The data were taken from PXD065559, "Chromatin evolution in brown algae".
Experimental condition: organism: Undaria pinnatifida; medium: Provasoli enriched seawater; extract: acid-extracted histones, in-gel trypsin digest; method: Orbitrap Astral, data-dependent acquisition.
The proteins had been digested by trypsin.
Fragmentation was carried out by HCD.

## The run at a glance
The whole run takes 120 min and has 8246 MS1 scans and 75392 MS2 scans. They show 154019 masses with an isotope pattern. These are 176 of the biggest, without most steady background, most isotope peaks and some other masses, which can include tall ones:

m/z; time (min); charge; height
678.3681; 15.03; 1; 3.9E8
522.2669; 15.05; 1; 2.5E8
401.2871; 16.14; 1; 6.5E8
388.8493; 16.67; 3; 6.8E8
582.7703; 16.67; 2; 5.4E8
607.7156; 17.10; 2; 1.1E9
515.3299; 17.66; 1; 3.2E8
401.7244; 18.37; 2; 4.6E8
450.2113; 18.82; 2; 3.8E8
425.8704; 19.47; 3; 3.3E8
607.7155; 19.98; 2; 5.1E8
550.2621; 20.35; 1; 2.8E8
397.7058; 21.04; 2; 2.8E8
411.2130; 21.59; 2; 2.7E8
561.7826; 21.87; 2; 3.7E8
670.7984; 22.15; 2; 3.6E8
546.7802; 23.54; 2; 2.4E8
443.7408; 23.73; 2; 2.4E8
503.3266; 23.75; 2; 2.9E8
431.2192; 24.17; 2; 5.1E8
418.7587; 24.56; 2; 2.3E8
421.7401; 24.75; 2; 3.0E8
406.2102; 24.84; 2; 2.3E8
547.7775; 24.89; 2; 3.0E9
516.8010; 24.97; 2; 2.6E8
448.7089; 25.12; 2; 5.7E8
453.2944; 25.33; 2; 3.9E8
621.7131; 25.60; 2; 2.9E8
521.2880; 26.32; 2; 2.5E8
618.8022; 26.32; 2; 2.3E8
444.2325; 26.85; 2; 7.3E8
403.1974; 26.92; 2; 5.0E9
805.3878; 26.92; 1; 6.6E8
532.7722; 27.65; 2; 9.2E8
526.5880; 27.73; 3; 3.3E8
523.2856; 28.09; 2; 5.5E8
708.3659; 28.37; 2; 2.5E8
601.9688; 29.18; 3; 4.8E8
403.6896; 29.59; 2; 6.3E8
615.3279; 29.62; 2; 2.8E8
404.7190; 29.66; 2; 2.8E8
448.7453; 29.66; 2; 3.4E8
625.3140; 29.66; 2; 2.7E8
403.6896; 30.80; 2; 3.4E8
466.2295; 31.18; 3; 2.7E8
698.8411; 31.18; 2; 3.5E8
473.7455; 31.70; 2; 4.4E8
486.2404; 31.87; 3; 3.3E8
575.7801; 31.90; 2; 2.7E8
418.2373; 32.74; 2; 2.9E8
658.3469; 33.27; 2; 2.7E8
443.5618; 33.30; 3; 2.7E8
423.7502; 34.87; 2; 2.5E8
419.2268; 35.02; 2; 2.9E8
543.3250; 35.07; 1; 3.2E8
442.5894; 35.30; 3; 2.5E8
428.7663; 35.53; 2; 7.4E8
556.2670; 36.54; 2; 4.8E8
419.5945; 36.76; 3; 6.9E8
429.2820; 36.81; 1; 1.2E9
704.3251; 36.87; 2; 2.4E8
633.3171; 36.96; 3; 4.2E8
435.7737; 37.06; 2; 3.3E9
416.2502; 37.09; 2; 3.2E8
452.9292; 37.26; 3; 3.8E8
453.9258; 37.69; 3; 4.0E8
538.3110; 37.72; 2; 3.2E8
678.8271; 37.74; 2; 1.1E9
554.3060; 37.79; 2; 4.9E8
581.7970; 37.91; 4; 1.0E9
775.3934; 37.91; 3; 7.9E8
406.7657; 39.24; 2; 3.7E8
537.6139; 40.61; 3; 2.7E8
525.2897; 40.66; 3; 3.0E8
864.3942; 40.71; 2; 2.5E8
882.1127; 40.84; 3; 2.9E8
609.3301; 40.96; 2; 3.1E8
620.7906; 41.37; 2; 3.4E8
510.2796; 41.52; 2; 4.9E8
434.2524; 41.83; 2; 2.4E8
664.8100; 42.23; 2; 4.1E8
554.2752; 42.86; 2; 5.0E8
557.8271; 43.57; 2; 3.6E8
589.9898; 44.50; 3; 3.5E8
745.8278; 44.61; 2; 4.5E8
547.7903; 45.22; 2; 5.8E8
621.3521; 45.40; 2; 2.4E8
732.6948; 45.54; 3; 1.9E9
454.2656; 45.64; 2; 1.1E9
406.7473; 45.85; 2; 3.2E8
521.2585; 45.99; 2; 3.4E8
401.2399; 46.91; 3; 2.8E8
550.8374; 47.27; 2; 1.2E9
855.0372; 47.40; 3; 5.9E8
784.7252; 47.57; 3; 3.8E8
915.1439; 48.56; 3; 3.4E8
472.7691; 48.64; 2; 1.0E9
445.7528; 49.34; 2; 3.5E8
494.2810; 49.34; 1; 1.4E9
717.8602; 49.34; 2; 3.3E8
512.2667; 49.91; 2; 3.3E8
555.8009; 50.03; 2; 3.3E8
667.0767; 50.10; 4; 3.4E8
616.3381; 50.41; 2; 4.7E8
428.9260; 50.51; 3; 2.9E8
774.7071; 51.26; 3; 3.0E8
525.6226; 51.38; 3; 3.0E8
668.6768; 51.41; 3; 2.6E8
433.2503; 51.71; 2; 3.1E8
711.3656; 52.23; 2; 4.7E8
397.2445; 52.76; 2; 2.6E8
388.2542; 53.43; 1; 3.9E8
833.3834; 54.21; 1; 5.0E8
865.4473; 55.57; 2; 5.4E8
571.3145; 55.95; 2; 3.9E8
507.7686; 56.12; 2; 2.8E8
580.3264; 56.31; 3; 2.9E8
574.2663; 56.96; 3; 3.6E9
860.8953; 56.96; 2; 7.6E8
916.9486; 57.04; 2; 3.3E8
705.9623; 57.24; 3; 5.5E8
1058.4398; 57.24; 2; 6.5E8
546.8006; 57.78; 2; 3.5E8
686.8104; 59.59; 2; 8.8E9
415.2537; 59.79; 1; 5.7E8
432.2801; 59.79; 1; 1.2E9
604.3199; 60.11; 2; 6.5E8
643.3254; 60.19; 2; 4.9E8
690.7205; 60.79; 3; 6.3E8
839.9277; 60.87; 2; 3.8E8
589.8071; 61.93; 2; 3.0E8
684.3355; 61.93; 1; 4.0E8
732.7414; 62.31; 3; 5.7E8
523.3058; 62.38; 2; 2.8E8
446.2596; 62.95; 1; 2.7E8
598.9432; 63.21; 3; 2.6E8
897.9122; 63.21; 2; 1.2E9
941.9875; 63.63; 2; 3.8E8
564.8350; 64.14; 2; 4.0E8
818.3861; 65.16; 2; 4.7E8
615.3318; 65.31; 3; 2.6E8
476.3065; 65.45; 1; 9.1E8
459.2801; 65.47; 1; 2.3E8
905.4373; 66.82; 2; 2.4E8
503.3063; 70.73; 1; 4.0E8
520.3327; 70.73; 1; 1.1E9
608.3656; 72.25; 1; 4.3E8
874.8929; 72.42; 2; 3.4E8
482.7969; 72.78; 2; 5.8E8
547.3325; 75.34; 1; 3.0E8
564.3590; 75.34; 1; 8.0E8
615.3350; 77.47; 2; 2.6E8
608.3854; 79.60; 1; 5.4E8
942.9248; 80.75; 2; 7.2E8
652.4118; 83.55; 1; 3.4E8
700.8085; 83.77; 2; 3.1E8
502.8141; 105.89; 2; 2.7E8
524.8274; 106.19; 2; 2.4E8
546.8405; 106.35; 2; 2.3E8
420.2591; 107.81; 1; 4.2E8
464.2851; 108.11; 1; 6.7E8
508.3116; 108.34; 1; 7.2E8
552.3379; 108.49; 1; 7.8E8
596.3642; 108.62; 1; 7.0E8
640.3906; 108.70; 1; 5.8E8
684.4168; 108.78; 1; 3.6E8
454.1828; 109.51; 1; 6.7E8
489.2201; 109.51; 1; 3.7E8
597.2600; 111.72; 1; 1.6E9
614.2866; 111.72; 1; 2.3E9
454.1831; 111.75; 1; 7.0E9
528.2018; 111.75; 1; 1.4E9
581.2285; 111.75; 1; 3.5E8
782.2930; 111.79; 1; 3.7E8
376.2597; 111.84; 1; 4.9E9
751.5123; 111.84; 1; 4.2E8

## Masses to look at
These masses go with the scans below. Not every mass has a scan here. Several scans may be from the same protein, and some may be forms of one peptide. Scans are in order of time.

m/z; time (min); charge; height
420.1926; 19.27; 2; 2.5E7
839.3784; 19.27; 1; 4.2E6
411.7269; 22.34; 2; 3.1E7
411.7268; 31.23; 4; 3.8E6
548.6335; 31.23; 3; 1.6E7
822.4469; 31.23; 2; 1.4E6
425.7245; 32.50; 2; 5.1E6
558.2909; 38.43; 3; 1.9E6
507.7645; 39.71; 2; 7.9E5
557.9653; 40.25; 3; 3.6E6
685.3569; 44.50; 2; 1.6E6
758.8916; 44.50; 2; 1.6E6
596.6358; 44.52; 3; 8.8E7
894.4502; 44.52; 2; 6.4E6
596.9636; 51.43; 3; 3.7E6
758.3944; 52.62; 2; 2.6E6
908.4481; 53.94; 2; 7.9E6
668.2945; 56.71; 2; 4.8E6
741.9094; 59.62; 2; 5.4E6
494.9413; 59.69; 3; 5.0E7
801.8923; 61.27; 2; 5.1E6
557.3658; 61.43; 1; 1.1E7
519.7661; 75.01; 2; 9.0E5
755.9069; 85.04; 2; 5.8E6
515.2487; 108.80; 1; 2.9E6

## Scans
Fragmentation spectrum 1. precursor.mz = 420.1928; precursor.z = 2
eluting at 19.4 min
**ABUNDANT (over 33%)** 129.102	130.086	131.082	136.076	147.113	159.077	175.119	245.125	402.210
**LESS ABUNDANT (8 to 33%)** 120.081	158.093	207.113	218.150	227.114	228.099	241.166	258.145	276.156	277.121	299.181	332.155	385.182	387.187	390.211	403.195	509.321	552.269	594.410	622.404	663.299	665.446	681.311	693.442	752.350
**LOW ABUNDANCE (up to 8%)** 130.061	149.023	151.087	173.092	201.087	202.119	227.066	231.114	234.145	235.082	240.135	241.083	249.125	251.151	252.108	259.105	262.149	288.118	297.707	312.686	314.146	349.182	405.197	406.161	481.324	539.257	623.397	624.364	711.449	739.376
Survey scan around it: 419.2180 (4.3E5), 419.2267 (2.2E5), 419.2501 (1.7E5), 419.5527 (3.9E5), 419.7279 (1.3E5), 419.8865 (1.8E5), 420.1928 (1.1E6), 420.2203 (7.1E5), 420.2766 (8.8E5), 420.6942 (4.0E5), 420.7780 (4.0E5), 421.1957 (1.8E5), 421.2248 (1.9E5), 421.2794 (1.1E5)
Ranking:
* SAEFEEK (prob. 99%)
From: Photosystem I reaction center subunit II (psaD, A0A6B7ILQ9, Scytosiphon promiscuus)
Peak labels:
ion	m/z
immonium F	120.081
y1-H2O	129.102
y1-NH3	130.086
a2	131.082
y1	147.113
b2	159.077
y2-H2O	258.145
y2	276.156
b3	288.118
y5-H2O(2+)	332.155
y3-H2O	387.187
y3	405.197
int EFE	406.161
y4	552.269
y5-H2O	663.299
y5	681.311
y6	752.350

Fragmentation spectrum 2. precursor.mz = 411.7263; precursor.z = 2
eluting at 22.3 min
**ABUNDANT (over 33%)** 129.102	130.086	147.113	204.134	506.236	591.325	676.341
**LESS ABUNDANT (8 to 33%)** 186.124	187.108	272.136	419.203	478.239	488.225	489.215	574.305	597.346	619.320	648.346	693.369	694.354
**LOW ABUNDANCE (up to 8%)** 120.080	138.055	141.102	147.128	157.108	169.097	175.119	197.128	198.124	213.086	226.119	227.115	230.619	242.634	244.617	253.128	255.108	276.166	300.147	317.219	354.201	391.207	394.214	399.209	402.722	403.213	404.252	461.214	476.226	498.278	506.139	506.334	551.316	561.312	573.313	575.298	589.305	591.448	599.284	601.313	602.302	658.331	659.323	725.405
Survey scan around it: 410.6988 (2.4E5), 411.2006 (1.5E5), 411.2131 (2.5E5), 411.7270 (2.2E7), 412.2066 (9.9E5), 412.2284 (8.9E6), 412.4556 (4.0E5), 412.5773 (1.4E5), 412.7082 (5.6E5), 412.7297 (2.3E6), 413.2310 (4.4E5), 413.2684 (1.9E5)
Ranking:
* RDFSIGK (prob. 98%)
From: Photosystem I reaction center subunit II (psaD, A0A6B7ILQ9, Scytosiphon promiscuus)
Peak labels:
ion	m/z
immonium F	120.080
y1-H2O	129.102
y1-NH3	130.086
y1	147.113
y2-H2O	186.124
y2-NH3	187.108
y2	204.134
b4-H2O(2+)	244.617
b2-NH3	255.108
b2	272.136
y5(2+)	276.166
y3	317.219
a3	391.207
parent-H2O(2+)	402.722
parent-NH3(2+)	403.213
y4	404.252
b3	419.203
a4	478.239
b4-H2O	488.225
b4	506.236
y5	551.316
a5	591.325
b5-H2O	601.313
b5	619.320
a6	648.346
b6-H2O	658.331
b6	676.341

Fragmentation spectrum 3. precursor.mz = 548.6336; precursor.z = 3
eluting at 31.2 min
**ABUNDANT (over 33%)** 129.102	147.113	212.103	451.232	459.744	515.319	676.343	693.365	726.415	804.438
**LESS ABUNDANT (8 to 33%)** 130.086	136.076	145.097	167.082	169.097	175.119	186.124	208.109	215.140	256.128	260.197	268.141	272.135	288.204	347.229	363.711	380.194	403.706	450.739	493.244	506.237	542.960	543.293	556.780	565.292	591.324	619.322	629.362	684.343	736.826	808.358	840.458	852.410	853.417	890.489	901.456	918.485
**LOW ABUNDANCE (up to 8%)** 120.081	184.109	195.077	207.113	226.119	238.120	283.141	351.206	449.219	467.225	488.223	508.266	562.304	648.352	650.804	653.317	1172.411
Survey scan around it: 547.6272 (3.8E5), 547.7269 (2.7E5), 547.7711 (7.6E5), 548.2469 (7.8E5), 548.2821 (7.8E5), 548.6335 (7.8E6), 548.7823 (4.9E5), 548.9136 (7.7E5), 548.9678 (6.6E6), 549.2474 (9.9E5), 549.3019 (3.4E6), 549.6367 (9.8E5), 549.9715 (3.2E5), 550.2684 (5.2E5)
Compared with scan 2, this peptide measures about 821.44 Da heavier. Recurring here: that scan's b2, b4, b5, b6 and y1.
Ranking:
* RDFSIGKNPNPASIK (prob. 99%)
From: Photosystem I reaction center subunit II (psaD, A0A6B7ILQ9, Scytosiphon promiscuus)
Peak labels:
ion	m/z
immonium F	120.081
y1-H2O	129.102
y1-NH3	130.086
y1	147.113
int PA	169.097
int NP-CO	184.109
int GK	186.124
int NP	212.103
int PAS-H2O	238.120
int PAS	256.128
y2	260.197
b2	272.135
int NPA	283.141
y3	347.229
y7(2+)	363.711
int PNPA	380.194
b8-H2O(2+)	450.739
b8-NH3(2+)	451.232
b8(2+)	459.744
int PNPAS	467.225
b4-H2O	488.223
b4	506.237
b9(2+)	508.266
y5	515.319
parent-NH3(3+)	542.960
parent-NH3(3+) M+1	543.293
b10-NH3(2+)	556.780
b10(2+)	565.292
a5	591.324
b5	619.322
y6	629.362
a6	648.352
b6	676.343
b13-NH3(2+)	684.343
y7	726.415
b7	804.438
y8	840.458
a8	890.489
b8-NH3	901.456
b8	918.485

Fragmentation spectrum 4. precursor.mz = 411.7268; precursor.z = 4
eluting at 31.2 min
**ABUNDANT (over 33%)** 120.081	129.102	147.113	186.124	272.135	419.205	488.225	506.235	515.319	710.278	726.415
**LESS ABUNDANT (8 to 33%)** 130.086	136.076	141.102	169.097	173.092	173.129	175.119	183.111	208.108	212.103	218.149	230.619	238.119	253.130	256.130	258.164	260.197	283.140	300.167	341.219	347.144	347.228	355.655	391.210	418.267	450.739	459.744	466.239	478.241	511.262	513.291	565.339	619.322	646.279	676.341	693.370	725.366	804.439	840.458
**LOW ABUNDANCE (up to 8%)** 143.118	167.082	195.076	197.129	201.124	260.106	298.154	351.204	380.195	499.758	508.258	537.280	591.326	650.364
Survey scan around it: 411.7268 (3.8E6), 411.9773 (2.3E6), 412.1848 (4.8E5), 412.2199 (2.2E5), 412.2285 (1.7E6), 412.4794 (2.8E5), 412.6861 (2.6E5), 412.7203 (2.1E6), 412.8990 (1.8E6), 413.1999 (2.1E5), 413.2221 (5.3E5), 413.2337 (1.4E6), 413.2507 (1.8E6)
The same neutral mass as scan 3, at another charge and at about the same time. Recurring here: that scan's b7, b8(2+), y1, y2, y3, y5, y7 and y8.
Ranking:
* RDFSIGKNPNPASIK (prob. 99%)
From: Photosystem I reaction center subunit II (psaD, A0A6B7ILQ9, Scytosiphon promiscuus)
Peak labels:
ion	m/z
immonium F	120.081
y1-H2O	129.102
y1-NH3	130.086
int PA-CO	141.102
y1	147.113
int PA	169.097
int GK	186.124
y4-NH3(2+)	201.124
int NP	212.103
int PAS-H2O	238.119
int PAS	256.130
y5(2+)	258.164
y2	260.197
b2	272.135
int NPA	283.140
int GKN	300.167
y3	347.228
int PNPA	380.195
a3	391.210
y4	418.267
b3	419.205
b8-H2O(2+)	450.739
b8(2+)	459.744
a4	478.241
b4-H2O	488.225
b9-NH3(2+)	499.758
b4	506.235
y10(2+)	513.291
y5	515.319
a5	591.326
b5	619.322
b6	676.341
y7	726.415
b7	804.439
y8	840.458

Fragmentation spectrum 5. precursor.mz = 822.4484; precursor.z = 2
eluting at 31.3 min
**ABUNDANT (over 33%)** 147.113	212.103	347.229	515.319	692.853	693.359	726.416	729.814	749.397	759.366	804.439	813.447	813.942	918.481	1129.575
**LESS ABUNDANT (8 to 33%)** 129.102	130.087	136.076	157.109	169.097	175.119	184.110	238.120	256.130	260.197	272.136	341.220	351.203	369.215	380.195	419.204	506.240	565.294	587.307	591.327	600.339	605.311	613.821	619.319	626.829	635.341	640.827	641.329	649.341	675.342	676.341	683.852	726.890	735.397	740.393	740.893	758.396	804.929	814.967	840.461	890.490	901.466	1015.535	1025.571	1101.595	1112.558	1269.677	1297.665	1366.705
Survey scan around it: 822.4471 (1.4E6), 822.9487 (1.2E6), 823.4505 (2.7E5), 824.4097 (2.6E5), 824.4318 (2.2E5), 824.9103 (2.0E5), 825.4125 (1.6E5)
The same neutral mass as scan 3, at another charge and at about the same time. Recurring here: that scan's b8, b10(2+), y1, y2, y3, y5, y7 and y8.
Ranking:
* RDFSIGKNPNPASIK (prob. 99%)
From: Photosystem I reaction center subunit II (psaD, A0A6B7ILQ9, Scytosiphon promiscuus)
Peak labels:
ion	m/z
y1-H2O	129.102
y1-NH3	130.087
y1	147.113
int PA	169.097
int NP-CO	184.110
int NP	212.103
int PAS-H2O	238.120
int PAS	256.130
y2	260.197
b2	272.136
y3	347.229
int PASI	369.215
int PNPA	380.195
b3	419.204
b4	506.240
y5	515.319
b10(2+)	565.294
a5	591.327
b11-NH3(2+)	605.311
b11(2+)	613.821
b5	619.319
b12-NH3(2+)	640.827
b12-NH3(2+) M+1	641.329
b12(2+)	649.341
b6	676.341
b13-H2O(2+)	683.852
b13(2+)	692.853
b13(2+) M+1	693.359
y7	726.416
y14-H2O(2+)	735.397
b14-H2O(2+)	740.393
b14-H2O(2+) M+1	740.893
b14(2+)	749.397
b7	804.439
parent-H2O(2+)	813.447
parent-NH3(2+)	813.942
y8	840.461
a8	890.490
b8	918.481
b9	1015.535
y10	1025.571
b10-NH3	1112.558
b10	1129.575
a12	1269.677
b12	1297.665

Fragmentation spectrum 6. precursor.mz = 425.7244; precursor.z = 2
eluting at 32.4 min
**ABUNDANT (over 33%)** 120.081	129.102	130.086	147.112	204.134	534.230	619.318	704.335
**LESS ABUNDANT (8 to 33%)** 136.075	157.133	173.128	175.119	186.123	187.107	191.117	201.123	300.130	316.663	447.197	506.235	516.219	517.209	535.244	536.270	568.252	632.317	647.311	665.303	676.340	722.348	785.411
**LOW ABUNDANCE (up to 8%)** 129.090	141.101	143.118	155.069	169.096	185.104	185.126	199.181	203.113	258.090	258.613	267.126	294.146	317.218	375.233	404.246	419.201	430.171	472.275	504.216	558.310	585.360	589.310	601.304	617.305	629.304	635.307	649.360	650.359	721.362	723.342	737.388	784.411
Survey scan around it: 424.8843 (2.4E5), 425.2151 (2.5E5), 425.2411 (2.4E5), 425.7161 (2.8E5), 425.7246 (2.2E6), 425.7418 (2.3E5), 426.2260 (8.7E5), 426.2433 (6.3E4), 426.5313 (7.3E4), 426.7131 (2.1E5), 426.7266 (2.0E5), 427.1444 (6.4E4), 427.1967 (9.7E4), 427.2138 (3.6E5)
Compared with scan 2, the neutral mass is about 28.00 Da heavier. Recurring here: scan 2's y1, y2, y3 and y4. Shifted by that mass: that scan's b2 to 300.130, b3 to 447.197, b4 to 534.230, b5 to 647.311, b6 to 704.335.
Ranking:
* (+27.99)-RDFSIGK (prob. 90%)
From: Photosystem I reaction center subunit II (psaD, A0A6B7ILQ9, Scytosiphon promiscuus)
Peak labels:
ion	m/z
immonium F	120.081
y1-H2O	129.102
y1-NH3	130.086
y1	147.112
int SI-CO	173.128
b1	185.104
y2-H2O	186.123
y2-NH3	187.107
int SI	201.123
y2	204.134
b4-H2O(2+)	258.613
b2	300.130
y3	317.218
y4	404.246
a3	419.201
b3-NH3	430.171
b3	447.197
a4	506.235
b4-H2O	516.219
b4	534.230
a5	619.318
b5-H2O	629.304
b5	647.311
a6	676.340
b6	704.335

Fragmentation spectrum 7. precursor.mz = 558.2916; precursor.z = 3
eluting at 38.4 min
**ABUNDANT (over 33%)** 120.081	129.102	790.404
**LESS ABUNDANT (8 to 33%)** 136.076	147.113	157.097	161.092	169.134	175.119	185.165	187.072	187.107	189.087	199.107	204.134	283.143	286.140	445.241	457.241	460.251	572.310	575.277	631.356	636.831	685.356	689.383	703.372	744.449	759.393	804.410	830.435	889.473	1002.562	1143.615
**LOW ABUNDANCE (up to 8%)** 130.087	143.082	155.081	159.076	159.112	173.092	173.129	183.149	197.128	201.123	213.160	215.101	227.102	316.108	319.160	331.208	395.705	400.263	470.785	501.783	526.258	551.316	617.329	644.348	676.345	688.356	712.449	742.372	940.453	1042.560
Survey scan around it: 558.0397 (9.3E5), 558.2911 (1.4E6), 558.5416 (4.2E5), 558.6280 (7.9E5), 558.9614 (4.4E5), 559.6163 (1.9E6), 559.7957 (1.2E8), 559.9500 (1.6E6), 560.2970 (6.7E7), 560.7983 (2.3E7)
Ranking:
* GVFPETSNEGRVPVGK (prob. 99%)
From: Photosystem I reaction center subunit II (psaD, A0A6B7ILQ9, Scytosiphon promiscuus)
Peak labels:
ion	m/z
immonium F	120.081
a2	129.102
y1-NH3	130.087
y1	147.113
b2	157.097
y2-NH3	187.107
y2	204.134
y13(3+)	457.241
y11(2+)	572.310
y12(2+)	636.831
y13-H2O(2+)	676.345
y13(2+)	685.356
y7	712.449
y10	1042.560
y11	1143.615

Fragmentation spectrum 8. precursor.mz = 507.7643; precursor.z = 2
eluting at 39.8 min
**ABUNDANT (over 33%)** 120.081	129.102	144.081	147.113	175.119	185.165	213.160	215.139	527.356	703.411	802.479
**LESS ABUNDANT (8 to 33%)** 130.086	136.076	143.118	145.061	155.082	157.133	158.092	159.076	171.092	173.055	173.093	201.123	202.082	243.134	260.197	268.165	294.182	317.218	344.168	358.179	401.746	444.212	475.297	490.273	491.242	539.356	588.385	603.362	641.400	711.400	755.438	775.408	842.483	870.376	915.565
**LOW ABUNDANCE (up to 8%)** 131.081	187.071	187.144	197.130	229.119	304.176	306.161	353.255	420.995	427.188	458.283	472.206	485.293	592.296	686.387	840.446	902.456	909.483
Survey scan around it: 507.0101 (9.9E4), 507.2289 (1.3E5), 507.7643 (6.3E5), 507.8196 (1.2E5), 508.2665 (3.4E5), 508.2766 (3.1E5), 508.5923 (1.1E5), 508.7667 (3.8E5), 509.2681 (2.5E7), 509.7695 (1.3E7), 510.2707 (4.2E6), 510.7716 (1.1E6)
Ranking:
* DGSNNPLGIK (prob. 99%)
From: Cytochrome b (cob, V9PB17, Undaria pinnatifida)
Peak labels:
ion	m/z
y1-H2O	129.102
y1-NH3	130.086
a2	145.061
y1	147.113
b2	173.055
y2	260.197
int PLG	268.165
y3	317.218
y5	527.356
y6	641.400
y7	755.438

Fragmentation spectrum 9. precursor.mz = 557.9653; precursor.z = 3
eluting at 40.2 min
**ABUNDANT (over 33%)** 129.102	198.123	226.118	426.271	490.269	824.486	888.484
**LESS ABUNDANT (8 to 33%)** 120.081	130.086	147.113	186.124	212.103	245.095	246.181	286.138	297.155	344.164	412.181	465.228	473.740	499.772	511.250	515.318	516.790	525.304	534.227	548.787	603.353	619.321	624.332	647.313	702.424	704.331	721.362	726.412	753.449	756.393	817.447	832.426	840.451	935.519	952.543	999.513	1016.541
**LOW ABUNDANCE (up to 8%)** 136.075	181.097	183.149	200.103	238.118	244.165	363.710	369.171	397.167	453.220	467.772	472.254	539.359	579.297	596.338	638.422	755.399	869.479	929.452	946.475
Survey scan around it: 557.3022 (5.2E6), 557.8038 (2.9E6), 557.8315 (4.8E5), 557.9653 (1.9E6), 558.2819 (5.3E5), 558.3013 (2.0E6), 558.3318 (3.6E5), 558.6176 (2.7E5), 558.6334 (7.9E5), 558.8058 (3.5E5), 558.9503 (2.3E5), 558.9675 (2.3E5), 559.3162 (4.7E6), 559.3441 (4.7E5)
Ranking:
* RDFS(+27.99)IGKNPNPASIK (prob. 35%)
* (+27.99)-RDFSIGKNPNPASIK (prob. 30%)
The fragments leave the site open.
From: Photosystem I reaction center subunit II (psaD, A0A6B7ILQ9, Scytosiphon promiscuus), if the peptide is right
Peak labels under the best match:
ion	m/z
immonium F	120.081
y1-H2O	129.102
y1-NH3	130.086
y1	147.113
int S(+27.99)IG	286.138
b6-NH3(2+)	344.164
y7(2+)	363.710
b8-NH3(2+)	465.228
b8(2+)	473.740
y5	515.318
b4	534.227
a5	619.321
b5	647.313
b6	704.331
y7	726.412
b7	832.426
y8	840.451
b8-NH3	929.452
b8	946.475

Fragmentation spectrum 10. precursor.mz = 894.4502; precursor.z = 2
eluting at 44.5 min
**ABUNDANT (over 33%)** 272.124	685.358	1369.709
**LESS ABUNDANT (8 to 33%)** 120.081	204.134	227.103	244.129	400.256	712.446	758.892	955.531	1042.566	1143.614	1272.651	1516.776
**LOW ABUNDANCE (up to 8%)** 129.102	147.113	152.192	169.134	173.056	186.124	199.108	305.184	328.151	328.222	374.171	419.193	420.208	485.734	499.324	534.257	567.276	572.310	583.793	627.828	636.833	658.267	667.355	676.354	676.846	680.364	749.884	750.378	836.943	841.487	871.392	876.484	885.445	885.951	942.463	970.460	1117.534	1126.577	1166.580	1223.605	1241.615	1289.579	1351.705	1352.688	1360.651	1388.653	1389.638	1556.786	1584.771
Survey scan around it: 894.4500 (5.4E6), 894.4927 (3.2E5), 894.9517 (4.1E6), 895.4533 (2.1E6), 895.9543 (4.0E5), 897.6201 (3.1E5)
Against scan 7, this peptide measures about 115.03 Da heavier. Shared peaks include scan 7's y1, y2, y7, y10, y11, y11(2+), y12(2+) and y13(2+). Moved by the same mass: scan 7's b2 to 272.124 (b3 here).
Ranking:
* DGVFPETSNEGRVPVGK (prob. 99%)
From: Photosystem I reaction center subunit II (psaD, A0A6B7ILQ9, Scytosiphon promiscuus)
Peak labels:
ion	m/z
immonium F	120.081
y1-H2O	129.102
y1	147.113
b2	173.056
y2-H2O	186.124
int PE-CO	199.108
y2	204.134
int PE	227.103
a3	244.129
b3	272.124
int PET	328.151
int FPE	374.171
y4	400.256
b4	419.193
y5	499.324
y11(2+)	572.310
y12-H2O(2+)	627.828
y12(2+)	636.833
int PETSNE	658.267
y13-H2O(2+)	676.354
y13-NH3(2+)	676.846
y13(2+)	685.358
y7	712.446
y14-H2O(2+)	749.884
y14-NH3(2+)	750.378
y14(2+)	758.892
y16(2+)	836.943
y8	841.487
parent-H2O(2+)	885.445
parent-H2O(2+) M+1	885.951
y9	955.531
y10	1042.566
y11-NH3	1126.577
y11	1143.614
y12	1272.651
b12	1289.579
y13-H2O	1351.705
y13-NH3	1352.688
a13	1360.651
y13	1369.709
b13	1388.653
y14	1516.776
b15	1584.771

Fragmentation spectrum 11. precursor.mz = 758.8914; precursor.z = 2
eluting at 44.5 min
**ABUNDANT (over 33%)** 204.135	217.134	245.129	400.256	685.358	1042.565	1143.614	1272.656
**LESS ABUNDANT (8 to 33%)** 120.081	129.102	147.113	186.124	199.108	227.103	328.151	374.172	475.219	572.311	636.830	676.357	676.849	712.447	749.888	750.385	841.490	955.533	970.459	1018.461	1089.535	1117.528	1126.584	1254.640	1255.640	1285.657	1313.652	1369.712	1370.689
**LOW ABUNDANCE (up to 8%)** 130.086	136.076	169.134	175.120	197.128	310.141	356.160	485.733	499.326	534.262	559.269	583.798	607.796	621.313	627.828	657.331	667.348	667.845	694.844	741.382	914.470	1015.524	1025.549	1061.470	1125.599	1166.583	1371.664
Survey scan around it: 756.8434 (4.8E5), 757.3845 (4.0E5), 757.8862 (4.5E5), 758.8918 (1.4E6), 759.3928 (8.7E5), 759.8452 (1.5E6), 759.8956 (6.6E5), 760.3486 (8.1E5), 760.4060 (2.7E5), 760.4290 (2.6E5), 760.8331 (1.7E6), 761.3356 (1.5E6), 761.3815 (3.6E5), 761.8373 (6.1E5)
Against scan 7, this peptide measures about 156.08 Da lighter. Recurring here: scan 7's y1, y2, y7, y10, y11, y11(2+), y12(2+) and y13(2+).
Ranking:
* FPETSNEGRVPVGK (prob. 99%)
From: Photosystem I reaction center subunit II (psaD, A0A6B7ILQ9, Scytosiphon promiscuus)
Peak labels:
ion	m/z
immonium F	120.081
y1-H2O	129.102
y1-NH3	130.086
y1	147.113
int VP-CO	169.134
y2-H2O	186.124
int VP	197.128
int PE-CO	199.108
y2	204.135
a2	217.134
int PE	227.103
b2	245.129
int PET-H2O	310.141
int PET	328.151
b3-H2O	356.160
b3	374.172
y4	400.256
b4	475.219
y5	499.326
b10(2+)	559.269
y11(2+)	572.311
b11(2+)	607.796
y12-H2O(2+)	627.828
y12(2+)	636.830
b12(2+)	657.331
y13-H2O(2+)	676.357
y13-NH3(2+)	676.849
y13(2+)	685.358
y7	712.447
parent-H2O(2+)	749.888
parent-NH3(2+)	750.385
y8	841.490
y9	955.533
b9	1018.461
y10-NH3	1025.549
y10	1042.565
a10	1089.535
b10	1117.528
y11-H2O	1125.599
y11-NH3	1126.584
y11	1143.614
y12-H2O	1254.640
y12-NH3	1255.640
y12	1272.656
a12	1285.657
b12	1313.652
y13	1369.712

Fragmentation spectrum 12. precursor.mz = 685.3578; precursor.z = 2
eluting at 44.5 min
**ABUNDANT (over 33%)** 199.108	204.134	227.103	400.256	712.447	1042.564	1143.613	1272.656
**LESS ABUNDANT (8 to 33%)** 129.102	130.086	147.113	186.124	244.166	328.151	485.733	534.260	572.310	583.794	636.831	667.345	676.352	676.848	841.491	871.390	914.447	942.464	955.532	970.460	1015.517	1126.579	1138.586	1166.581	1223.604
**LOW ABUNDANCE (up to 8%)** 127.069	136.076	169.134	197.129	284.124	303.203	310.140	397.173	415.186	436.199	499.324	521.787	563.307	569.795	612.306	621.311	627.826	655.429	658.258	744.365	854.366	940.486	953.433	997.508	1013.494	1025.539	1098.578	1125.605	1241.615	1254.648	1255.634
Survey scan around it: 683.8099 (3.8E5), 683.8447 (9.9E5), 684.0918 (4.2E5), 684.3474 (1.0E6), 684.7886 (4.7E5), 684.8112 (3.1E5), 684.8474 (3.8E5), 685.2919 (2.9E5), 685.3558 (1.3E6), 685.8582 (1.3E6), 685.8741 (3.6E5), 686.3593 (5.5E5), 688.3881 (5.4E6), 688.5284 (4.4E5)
Compared with scan 11, the neutral mass is about 147.07 Da lighter. The two peak together, so the shorter may have broken off the longer in the ion source. Shared peaks include scan 11's y7, y8, y9, y10, y11, y11(2+), y12 and y12(2+). Shifted by that mass, divided by the ion's charge: that scan's b3 to 227.103 (b2 here), b4 to 328.151 (b3 here), b9 to 871.390 (b8 here), b10 to 970.460 (b9 here), b10(2+) to 485.733 (b9(2+) here).
Ranking:
* PETSNEGRVPVGK (prob. 99%)
From: Photosystem I reaction center subunit II (psaD, A0A6B7ILQ9, Scytosiphon promiscuus)
Peak labels:
ion	m/z
y1-H2O	129.102
y1-NH3	130.086
y1	147.113
int VP-CO	169.134
y2-H2O	186.124
int VP	197.129
a2	199.108
y2	204.134
b2	227.103
y3	303.203
b3-H2O	310.140
b3	328.151
b4-H2O	397.173
y4	400.256
b4	415.186
b8(2+)	436.199
b9(2+)	485.733
y5	499.324
y10(2+)	521.787
b10(2+)	534.260
y11-H2O(2+)	563.307
y11(2+)	572.310
b11(2+)	583.794
b12(2+)	612.306
y12-H2O(2+)	627.826
y12(2+)	636.831
y6	655.429
parent-H2O(2+)	676.352
parent-NH3(2+)	676.848
y7	712.447
y8	841.491
b8-NH3	854.366
b8	871.390
a9	942.464
b9-NH3	953.433
y9	955.532
b9	970.460
y10-NH3	1025.539
y10	1042.564
y11-H2O	1125.605
y11-NH3	1126.579
a11	1138.586
y11	1143.613
b11	1166.581
b12	1223.604
y12-H2O	1254.648
y12-NH3	1255.634
y12	1272.656

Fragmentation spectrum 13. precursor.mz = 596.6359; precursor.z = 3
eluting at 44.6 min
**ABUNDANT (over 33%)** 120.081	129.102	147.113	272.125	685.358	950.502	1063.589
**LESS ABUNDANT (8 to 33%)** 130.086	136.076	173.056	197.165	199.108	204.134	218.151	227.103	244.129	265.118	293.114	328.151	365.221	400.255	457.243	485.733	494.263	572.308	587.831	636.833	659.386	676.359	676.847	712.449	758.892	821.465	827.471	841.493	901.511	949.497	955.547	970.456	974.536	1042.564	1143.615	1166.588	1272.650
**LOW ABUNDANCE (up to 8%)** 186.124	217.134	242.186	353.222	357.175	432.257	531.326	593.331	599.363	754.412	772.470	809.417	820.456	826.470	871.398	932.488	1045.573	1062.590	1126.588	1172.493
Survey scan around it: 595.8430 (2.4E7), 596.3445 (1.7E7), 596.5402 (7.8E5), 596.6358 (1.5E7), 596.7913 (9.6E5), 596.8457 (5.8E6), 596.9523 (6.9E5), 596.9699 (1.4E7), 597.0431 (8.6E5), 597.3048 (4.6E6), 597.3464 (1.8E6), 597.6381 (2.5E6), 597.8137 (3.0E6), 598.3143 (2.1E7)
The same neutral mass as scan 10, in a different charge state and at about the same time. The peaks in common include that scan's y8, y10, y11, y11(2+), y12, y12(2+), y13(2+) and y14(2+).
Ranking:
* DGVFPETSNEGRVPVGK (prob. 99%)
From: Photosystem I reaction center subunit II (psaD, A0A6B7ILQ9, Scytosiphon promiscuus)
Peak labels:
ion	m/z
immonium F	120.081
y1-H2O	129.102
y1-NH3	130.086
y1	147.113
b2	173.056
y2-H2O	186.124
int PE-CO	199.108
y2	204.134
int PE	227.103
a3	244.129
b3	272.125
int PET	328.151
y4	400.255
y11(2+)	572.308
y12(2+)	636.833
y13-H2O(2+)	676.359
y13-NH3(2+)	676.847
y13(2+)	685.358
y7	712.449
y14(2+)	758.892
y8	841.493
y10	1042.564
y11-NH3	1126.588
y11	1143.615
y12	1272.650

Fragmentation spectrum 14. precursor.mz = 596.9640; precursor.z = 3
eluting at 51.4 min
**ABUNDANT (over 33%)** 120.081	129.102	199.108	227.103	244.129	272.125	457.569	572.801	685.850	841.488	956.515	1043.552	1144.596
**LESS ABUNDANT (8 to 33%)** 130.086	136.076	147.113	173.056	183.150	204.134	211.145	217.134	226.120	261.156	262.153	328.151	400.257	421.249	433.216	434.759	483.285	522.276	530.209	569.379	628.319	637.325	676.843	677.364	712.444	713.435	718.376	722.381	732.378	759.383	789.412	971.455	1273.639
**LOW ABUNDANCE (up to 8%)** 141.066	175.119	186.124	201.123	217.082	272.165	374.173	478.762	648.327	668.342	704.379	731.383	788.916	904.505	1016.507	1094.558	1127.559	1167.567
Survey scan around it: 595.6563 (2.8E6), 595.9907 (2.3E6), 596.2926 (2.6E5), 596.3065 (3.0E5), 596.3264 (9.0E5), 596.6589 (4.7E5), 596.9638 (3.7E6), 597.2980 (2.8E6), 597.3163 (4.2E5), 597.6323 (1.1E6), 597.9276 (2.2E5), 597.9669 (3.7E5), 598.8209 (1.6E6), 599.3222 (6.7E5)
Compared with scan 13, the neutral mass is about 0.98 Da heavier. Recurring here: scan 13's b2, b3, y1, y2, y4, y7 and y8. Moved by the same mass, divided by the ion's charge: scan 13's y10 to 1043.552, y11 to 1144.596, y11(2+) to 572.801, y12 to 1273.639, y12(2+) to 637.325.
Ranking:
* DGVFPETSN(+0.98)EGRVPVGK (prob. 99%)
From: Photosystem I reaction center subunit II (psaD, A0A6B7ILQ9, Scytosiphon promiscuus)
Peak labels:
ion	m/z
immonium F	120.081
y1-H2O	129.102
y1-NH3	130.086
y1	147.113
b2	173.056
y2-H2O	186.124
int PE-CO	199.108
y2	204.134
int PE	227.103
a3	244.129
b3	272.125
int PET	328.151
int FPE	374.173
y4	400.257
y8(2+)	421.249
y9(2+)	478.762
y10(2+)	522.276
int PETSN(+0.98)	530.209
y11(2+)	572.801
y12-H2O(2+)	628.319
y12(2+)	637.325
y13-H2O(2+)	676.843
y13(2+)	685.850
y7	712.444
y14(2+)	759.383
y8	841.488
y9	956.515
y10	1043.552
y11	1144.596
y12	1273.639

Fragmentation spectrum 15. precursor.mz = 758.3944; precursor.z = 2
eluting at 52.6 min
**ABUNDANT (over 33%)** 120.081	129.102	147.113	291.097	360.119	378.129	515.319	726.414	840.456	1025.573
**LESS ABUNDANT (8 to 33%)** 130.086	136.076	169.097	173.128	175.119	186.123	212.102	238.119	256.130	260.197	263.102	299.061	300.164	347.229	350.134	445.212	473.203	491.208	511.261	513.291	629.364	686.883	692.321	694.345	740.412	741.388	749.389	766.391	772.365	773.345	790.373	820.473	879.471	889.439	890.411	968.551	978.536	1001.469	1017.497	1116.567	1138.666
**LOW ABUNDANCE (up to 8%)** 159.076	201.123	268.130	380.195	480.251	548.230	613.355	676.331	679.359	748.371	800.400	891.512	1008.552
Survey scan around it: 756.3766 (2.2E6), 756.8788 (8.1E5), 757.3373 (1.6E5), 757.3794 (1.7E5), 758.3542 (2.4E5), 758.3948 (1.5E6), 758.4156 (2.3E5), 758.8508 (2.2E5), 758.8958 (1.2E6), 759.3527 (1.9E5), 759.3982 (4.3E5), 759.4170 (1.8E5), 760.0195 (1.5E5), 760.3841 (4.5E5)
Relative to scan 4, the neutral mass is about 128.10 Da lighter. Recurring here: that scan's y1, y2, y3, y5, y7, y8 and y10(2+). Moved by the same mass: scan 4's b3 to 291.097 (b2 here), b4 to 378.129 (b3 here), b5 to 491.208 (b4 here), b6 to 548.230 (b5 here), b7 to 676.331 (b6 here).
Ranking:
* (+27.99)-DFSIGKNPNPASIK (prob. 90%)
From: Photosystem I reaction center subunit II (psaD, A0A6B7ILQ9, Scytosiphon promiscuus)
Peak labels:
ion	m/z
immonium F	120.081
y1-H2O	129.102
y1-NH3	130.086
y1	147.113
int AS	159.076
int PA	169.097
int SI-CO	173.128
int GK	186.123
int SI	201.123
int NP	212.102
int PAS-H2O	238.119
int PAS	256.130
y2	260.197
a2	263.102
b2	291.097
int GKN	300.164
y3	347.229
a3	350.134
b3-H2O	360.119
b3	378.129
int PNPA	380.195
b4-H2O	473.203
b4	491.208
y10(2+)	513.291
y5	515.319
b5	548.230
y6	629.364
b6	676.331
y13(2+)	686.883
y7	726.414
parent-H2O(2+)	749.389
b7-H2O	772.365
b7-NH3	773.345
b7	790.373
y8	840.456
y9	968.551
b9	1001.469
y10-NH3	1008.552
y10	1025.573
y11	1138.666

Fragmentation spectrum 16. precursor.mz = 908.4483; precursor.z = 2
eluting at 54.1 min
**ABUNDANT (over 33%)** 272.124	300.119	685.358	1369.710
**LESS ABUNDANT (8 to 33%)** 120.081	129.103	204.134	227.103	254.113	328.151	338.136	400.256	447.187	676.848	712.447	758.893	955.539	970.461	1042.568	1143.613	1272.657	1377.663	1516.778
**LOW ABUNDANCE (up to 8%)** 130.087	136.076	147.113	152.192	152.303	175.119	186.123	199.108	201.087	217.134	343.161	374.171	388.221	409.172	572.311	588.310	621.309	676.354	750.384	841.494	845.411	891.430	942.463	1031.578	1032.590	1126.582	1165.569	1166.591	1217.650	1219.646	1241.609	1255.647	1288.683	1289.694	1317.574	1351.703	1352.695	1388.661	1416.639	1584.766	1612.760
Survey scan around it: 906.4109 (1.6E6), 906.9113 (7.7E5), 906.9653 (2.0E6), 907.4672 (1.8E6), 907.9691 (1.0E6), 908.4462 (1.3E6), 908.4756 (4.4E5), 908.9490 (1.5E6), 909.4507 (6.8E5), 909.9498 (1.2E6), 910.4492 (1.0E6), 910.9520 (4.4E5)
Compared with scan 13, the neutral mass is about 28.00 Da heavier. Recurring here: scan 13's y7, y8, y10, y11, y11(2+), y12, y13(2+) and y14(2+). Moved by the same mass: that scan's b3 to 300.119.
Ranking:
* (+27.99)-DGVFPETSNEGRVPVGK (prob. 80%)
From: Photosystem I reaction center subunit II (psaD, A0A6B7ILQ9, Scytosiphon promiscuus), if the peptide is right
Peak labels:
ion	m/z
immonium F	120.081
y1-H2O	129.103
y1-NH3	130.087
y1	147.113
y2-H2O	186.123
int PE-CO	199.108
y2	204.134
int PE	227.103
a3	272.124
b3	300.119
int PET	328.151
int FPE	374.171
y4	400.256
b4	447.187
y11(2+)	572.311
y13-H2O(2+)	676.354
y13-NH3(2+)	676.848
y13(2+)	685.358
y7	712.447
y14-NH3(2+)	750.384
y14(2+)	758.893
y8	841.494
y9	955.539
y10	1042.568
y11-NH3	1126.582
y11	1143.613
y12	1272.657
b12	1317.574
y13-H2O	1351.703
y13-NH3	1352.695
y13	1369.710
b13	1416.639
y14	1516.778
a15	1584.766
b15	1612.760

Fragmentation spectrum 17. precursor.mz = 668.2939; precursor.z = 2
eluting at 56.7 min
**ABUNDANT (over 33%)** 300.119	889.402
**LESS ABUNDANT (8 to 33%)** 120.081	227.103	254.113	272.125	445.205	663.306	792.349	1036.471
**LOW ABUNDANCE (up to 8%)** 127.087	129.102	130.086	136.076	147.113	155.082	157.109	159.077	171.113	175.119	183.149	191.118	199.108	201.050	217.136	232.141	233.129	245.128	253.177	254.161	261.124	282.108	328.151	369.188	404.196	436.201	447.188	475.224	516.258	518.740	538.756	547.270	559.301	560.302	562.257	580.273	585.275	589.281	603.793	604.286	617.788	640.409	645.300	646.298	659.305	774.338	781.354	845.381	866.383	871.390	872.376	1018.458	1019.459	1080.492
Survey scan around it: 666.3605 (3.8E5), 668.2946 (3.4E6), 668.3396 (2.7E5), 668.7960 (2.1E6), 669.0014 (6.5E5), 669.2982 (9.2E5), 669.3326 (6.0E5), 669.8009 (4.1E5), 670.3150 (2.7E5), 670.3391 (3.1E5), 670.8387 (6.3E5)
Ranking:
* (+27.99)-DGVFPETSNEGR (prob. 80%)
From: Photosystem I reaction center subunit II (psaD, A0A6B7ILQ9, Scytosiphon promiscuus), if the peptide is right
Peak labels:
ion	m/z
immonium F	120.081
y1-H2O	157.109
y1	175.119
int PE-CO	199.108
b2	201.050
int FP-CO	217.136
int PE	227.103
y2	232.141
int FP	245.128
a3	272.125
b3-H2O	282.108
b3	300.119
int PET	328.151
y8-H2O(2+)	436.201
y8(2+)	445.205
b4	447.188
y4	475.224
y9(2+)	518.740
y5	562.257
y6-H2O	645.300
y6	663.306
b7	774.338
y7	792.349
y8-H2O	871.390
y8-NH3	872.376
y8	889.402
y9-H2O	1018.458
y9-H2O M+1	1019.459
y9	1036.471

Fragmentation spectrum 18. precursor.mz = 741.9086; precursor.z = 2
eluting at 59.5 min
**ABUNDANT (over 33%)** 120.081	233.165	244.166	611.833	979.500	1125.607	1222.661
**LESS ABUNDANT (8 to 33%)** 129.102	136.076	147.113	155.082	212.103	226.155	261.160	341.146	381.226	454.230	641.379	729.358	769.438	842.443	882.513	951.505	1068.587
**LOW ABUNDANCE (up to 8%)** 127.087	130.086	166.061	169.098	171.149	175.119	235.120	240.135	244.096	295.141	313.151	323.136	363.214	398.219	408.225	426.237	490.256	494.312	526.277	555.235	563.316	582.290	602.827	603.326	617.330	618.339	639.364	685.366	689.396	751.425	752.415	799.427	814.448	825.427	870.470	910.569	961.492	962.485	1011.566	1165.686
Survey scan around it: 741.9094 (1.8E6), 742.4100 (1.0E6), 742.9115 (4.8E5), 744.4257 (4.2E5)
Ranking:
* IFPGGEIQFLHPK (prob. 99%)
From: Photosystem I reaction center subunit II (psaD, A0A6B7ILQ9, Scytosiphon promiscuus)
Peak labels:
ion	m/z
immonium F	120.081
int PG-CO	127.087
y1-H2O	129.102
y1-NH3	130.086
y1	147.113
int PG	155.082
int PGG	212.103
y2-H2O	226.155
a2	233.165
int HP	235.120
y2	244.166
b2	261.160
int PGGE	341.146
y3-H2O	363.214
y3	381.226
int FLH	398.219
int PGGEI	454.230
y4	494.312
int QFLH	526.277
int PGGEIQ	582.290
y11-H2O(2+)	602.827
y11-NH3(2+)	603.326
y11(2+)	611.833
y5	641.379
y12(2+)	685.366
y6-NH3	752.415
y6	769.438
a8	814.448
b8	842.443
y8	1011.566
y9	1068.587
y10	1125.607
y11	1222.661

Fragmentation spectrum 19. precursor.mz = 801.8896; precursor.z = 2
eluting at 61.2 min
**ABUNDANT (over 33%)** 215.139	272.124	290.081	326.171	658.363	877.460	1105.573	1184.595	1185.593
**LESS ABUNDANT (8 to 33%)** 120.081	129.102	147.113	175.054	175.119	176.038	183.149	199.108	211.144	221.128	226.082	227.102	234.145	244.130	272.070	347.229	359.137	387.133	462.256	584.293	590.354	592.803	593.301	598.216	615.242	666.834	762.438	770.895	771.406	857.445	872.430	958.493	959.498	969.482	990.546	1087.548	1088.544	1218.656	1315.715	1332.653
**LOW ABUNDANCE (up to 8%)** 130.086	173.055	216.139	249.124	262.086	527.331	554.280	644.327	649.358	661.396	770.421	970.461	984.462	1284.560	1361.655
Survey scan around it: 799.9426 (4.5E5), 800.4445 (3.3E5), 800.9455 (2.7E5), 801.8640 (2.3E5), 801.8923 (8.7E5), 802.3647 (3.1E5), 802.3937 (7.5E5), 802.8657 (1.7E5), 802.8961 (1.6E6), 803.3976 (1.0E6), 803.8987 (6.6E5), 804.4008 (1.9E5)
Against scan 10, the neutral mass is about 185.12 Da lighter. The peaks in common include that scan's b2 and b3. Moved by the same mass: that scan's y4 to 215.139 (y2 here), y7 to 527.331 (y5 here), y9 to 770.421 (y7 here), y10 to 857.445 (y8 here), y11 to 958.493 (y9 here).
Ranking:
* DGVFPETSNEGRVPV (prob. 99%)
From: Photosystem I reaction center subunit II (psaD, A0A6B7ILQ9, Scytosiphon promiscuus)
Peak labels:
ion	m/z
immonium F	120.081
b2	173.055
y2	215.139
a3	244.130
b3	272.124
y5	527.331
y11-NH3(2+)	584.293
y11(2+)	592.803
y7	770.421
y8	857.445
y9	958.493
y10	1087.548
y10 M+1	1088.544
y11	1184.595

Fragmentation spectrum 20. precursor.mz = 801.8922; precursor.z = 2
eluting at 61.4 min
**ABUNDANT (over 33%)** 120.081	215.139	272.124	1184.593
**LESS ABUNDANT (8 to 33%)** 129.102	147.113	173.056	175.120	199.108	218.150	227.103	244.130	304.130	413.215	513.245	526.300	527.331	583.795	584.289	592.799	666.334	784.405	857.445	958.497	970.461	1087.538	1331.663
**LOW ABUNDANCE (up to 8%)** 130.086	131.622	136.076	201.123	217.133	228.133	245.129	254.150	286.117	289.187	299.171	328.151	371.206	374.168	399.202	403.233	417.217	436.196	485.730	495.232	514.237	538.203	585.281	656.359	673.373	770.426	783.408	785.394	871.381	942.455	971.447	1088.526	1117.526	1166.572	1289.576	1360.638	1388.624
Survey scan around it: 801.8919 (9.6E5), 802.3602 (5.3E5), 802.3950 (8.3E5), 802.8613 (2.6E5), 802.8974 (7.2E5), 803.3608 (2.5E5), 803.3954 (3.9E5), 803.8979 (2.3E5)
The same precursor as scan 19 and at about the same time. Shared peaks include that scan's b3, y2, y5, y8, y9, y10, y11 and y11(2+).
Ranking:
* DGVFPETSNEGRVPV (prob. 99%)
From: Photosystem I reaction center subunit II (psaD, A0A6B7ILQ9, Scytosiphon promiscuus)
Peak labels:
ion	m/z
immonium F	120.081
b2	173.056
int PE-CO	199.108
y2	215.139
int FP-CO	217.133
int PE	227.103
a3	244.130
int FP	245.129
b3	272.124
int PET	328.151
y5	527.331
y11-H2O(2+)	583.795
y11-NH3(2+)	584.289
y11(2+)	592.799
y12(2+)	666.334
y8	857.445
y9	958.497
y10	1087.538
y11-H2O	1166.572
y11	1184.593
b12	1289.576
y12	1331.663

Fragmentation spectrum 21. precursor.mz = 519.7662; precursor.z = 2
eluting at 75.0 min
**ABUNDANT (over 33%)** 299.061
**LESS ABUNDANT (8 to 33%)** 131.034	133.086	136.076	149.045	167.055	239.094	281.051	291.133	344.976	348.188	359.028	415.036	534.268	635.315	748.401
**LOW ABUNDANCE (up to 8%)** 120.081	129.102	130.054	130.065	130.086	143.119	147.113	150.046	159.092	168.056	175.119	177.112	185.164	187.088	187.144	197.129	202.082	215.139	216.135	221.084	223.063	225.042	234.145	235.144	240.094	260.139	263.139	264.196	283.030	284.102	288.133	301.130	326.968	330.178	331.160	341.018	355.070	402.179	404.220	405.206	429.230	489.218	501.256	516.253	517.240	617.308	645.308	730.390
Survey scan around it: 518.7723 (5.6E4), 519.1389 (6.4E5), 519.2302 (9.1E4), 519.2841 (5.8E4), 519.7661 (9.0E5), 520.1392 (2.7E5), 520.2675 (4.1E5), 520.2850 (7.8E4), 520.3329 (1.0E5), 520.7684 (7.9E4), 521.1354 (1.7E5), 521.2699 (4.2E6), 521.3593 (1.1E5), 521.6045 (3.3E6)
Ranking:
* (+27.99)-YVITWNSK (prob. 85%)
From: Photosystem I reaction center subunit II (psaD, A0A6B7ILQ9, Scytosiphon promiscuus)
Peak labels:
ion	m/z
y1-H2O	129.102
y1-NH3	130.086
immonium Y	136.076
y1	147.113
immonium W	159.092
y2-H2O	216.135
y2	234.145
a2	263.139
b2	291.133
y3-H2O	330.178
y3-NH3	331.160
y3	348.188
int TWN	402.179
b3	404.220
y4-H2O	516.253
y4-NH3	517.240
y4	534.268
y5-H2O	617.308
y5	635.315
y6-H2O	730.390
y6	748.401

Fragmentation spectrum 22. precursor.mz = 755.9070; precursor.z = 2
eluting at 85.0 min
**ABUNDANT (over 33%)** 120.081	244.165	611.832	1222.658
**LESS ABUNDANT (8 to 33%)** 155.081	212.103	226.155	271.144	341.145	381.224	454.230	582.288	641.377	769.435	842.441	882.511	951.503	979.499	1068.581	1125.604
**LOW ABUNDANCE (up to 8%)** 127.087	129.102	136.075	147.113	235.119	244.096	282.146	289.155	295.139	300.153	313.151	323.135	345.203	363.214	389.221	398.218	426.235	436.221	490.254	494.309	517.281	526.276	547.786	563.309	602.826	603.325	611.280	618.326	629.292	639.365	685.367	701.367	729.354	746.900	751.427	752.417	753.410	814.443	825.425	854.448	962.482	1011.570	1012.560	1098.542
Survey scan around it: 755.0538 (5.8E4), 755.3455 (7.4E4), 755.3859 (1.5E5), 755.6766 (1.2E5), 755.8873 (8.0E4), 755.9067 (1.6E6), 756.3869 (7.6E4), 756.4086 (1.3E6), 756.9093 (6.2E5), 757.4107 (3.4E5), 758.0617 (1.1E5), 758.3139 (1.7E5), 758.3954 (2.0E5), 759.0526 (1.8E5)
Against scan 18, the neutral mass is about 28.00 Da heavier. Recurring here: scan 18's y5, y6, y8, y9, y10, y11, y11(2+) and y12(2+). Shifted by that mass: that scan's b2 to 289.155.
Ranking:
* (+27.99)-IFPGGEIQFLHPK (prob. 85%)
From: Photosystem I reaction center subunit II (psaD, A0A6B7ILQ9, Scytosiphon promiscuus)
Peak labels:
ion	m/z
immonium F	120.081
int PG-CO	127.087
y1-H2O	129.102
y1	147.113
int PG	155.081
int PGG	212.103
y2-H2O	226.155
int HP	235.119
y2	244.165
b2-H2O	271.144
int GEI-H2O	282.146
b2	289.155
int GEI	300.153
int PGGE	341.145
y3-H2O	363.214
y3	381.224
int IQF	389.221
int FLH	398.218
int PGGEI	454.230
y4	494.309
int QFLH	526.276
y10(2+)	563.309
int PGGEIQ	582.288
y11-H2O(2+)	602.826
y11-NH3(2+)	603.325
b6-H2O	611.280
y11(2+)	611.832
b6	629.292
y5	641.377
y12(2+)	685.367
parent-H2O(2+)	746.900
y6	769.435
y7	882.511
y8	1011.570
y9	1068.581
y10	1125.604
y11	1222.658

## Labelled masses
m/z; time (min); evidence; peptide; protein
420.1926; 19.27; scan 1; SAEFEEK; psaD
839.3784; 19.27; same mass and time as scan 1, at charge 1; SAEFEEK; psaD
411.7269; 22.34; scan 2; RDFSIGK; psaD
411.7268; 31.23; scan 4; RDFSIGKNPNPASIK; psaD
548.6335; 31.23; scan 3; RDFSIGKNPNPASIK; psaD
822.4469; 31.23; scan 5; RDFSIGKNPNPASIK; psaD
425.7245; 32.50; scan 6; (+27.99)-RDFSIGK; psaD
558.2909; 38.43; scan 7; GVFPETSNEGRVPVGK; psaD
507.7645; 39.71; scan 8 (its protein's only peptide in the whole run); DGSNNPLGIK; cob (rests on one peptide)
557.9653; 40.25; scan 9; RDFS(+27.99)IGKNPNPASIK (only a guess); psaD, if the peptide is right
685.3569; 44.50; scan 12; PETSNEGRVPVGK; psaD
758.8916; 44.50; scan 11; FPETSNEGRVPVGK; psaD
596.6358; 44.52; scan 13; DGVFPETSNEGRVPVGK; psaD
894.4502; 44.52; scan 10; DGVFPETSNEGRVPVGK; psaD
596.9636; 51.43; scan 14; DGVFPETSN(+0.98)EGRVPVGK; psaD
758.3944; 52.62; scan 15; (+27.99)-DFSIGKNPNPASIK; psaD
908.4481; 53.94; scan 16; (+27.99)-DGVFPETSNEGRVPVGK (uncertain); psaD, if the peptide is right
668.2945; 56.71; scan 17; (+27.99)-DGVFPETSNEGR (uncertain); psaD, if the peptide is right
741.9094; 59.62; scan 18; IFPGGEIQFLHPK; psaD
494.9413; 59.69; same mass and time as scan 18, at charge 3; IFPGGEIQFLHPK; psaD
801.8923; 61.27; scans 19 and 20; DGVFPETSNEGRVPV; psaD
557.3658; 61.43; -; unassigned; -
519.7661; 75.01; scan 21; (+27.99)-YVITWNSK; psaD
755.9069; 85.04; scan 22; (+27.99)-IFPGGEIQFLHPK; psaD
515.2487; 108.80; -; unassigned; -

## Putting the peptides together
- Scans 1, 2, 3, 4, 5, 6, 7, 10, 11, 12, 13, 14, 15, 18, 19, 20, 21 and 22: 11 peptides of Photosystem I reaction center subunit II (psaD, A0A6B7ILQ9, Scytosiphon promiscuus). These scans cover residues 22-36 and 86-130 of its 132 residues. Scans 9, 16 and 17 may belong here too.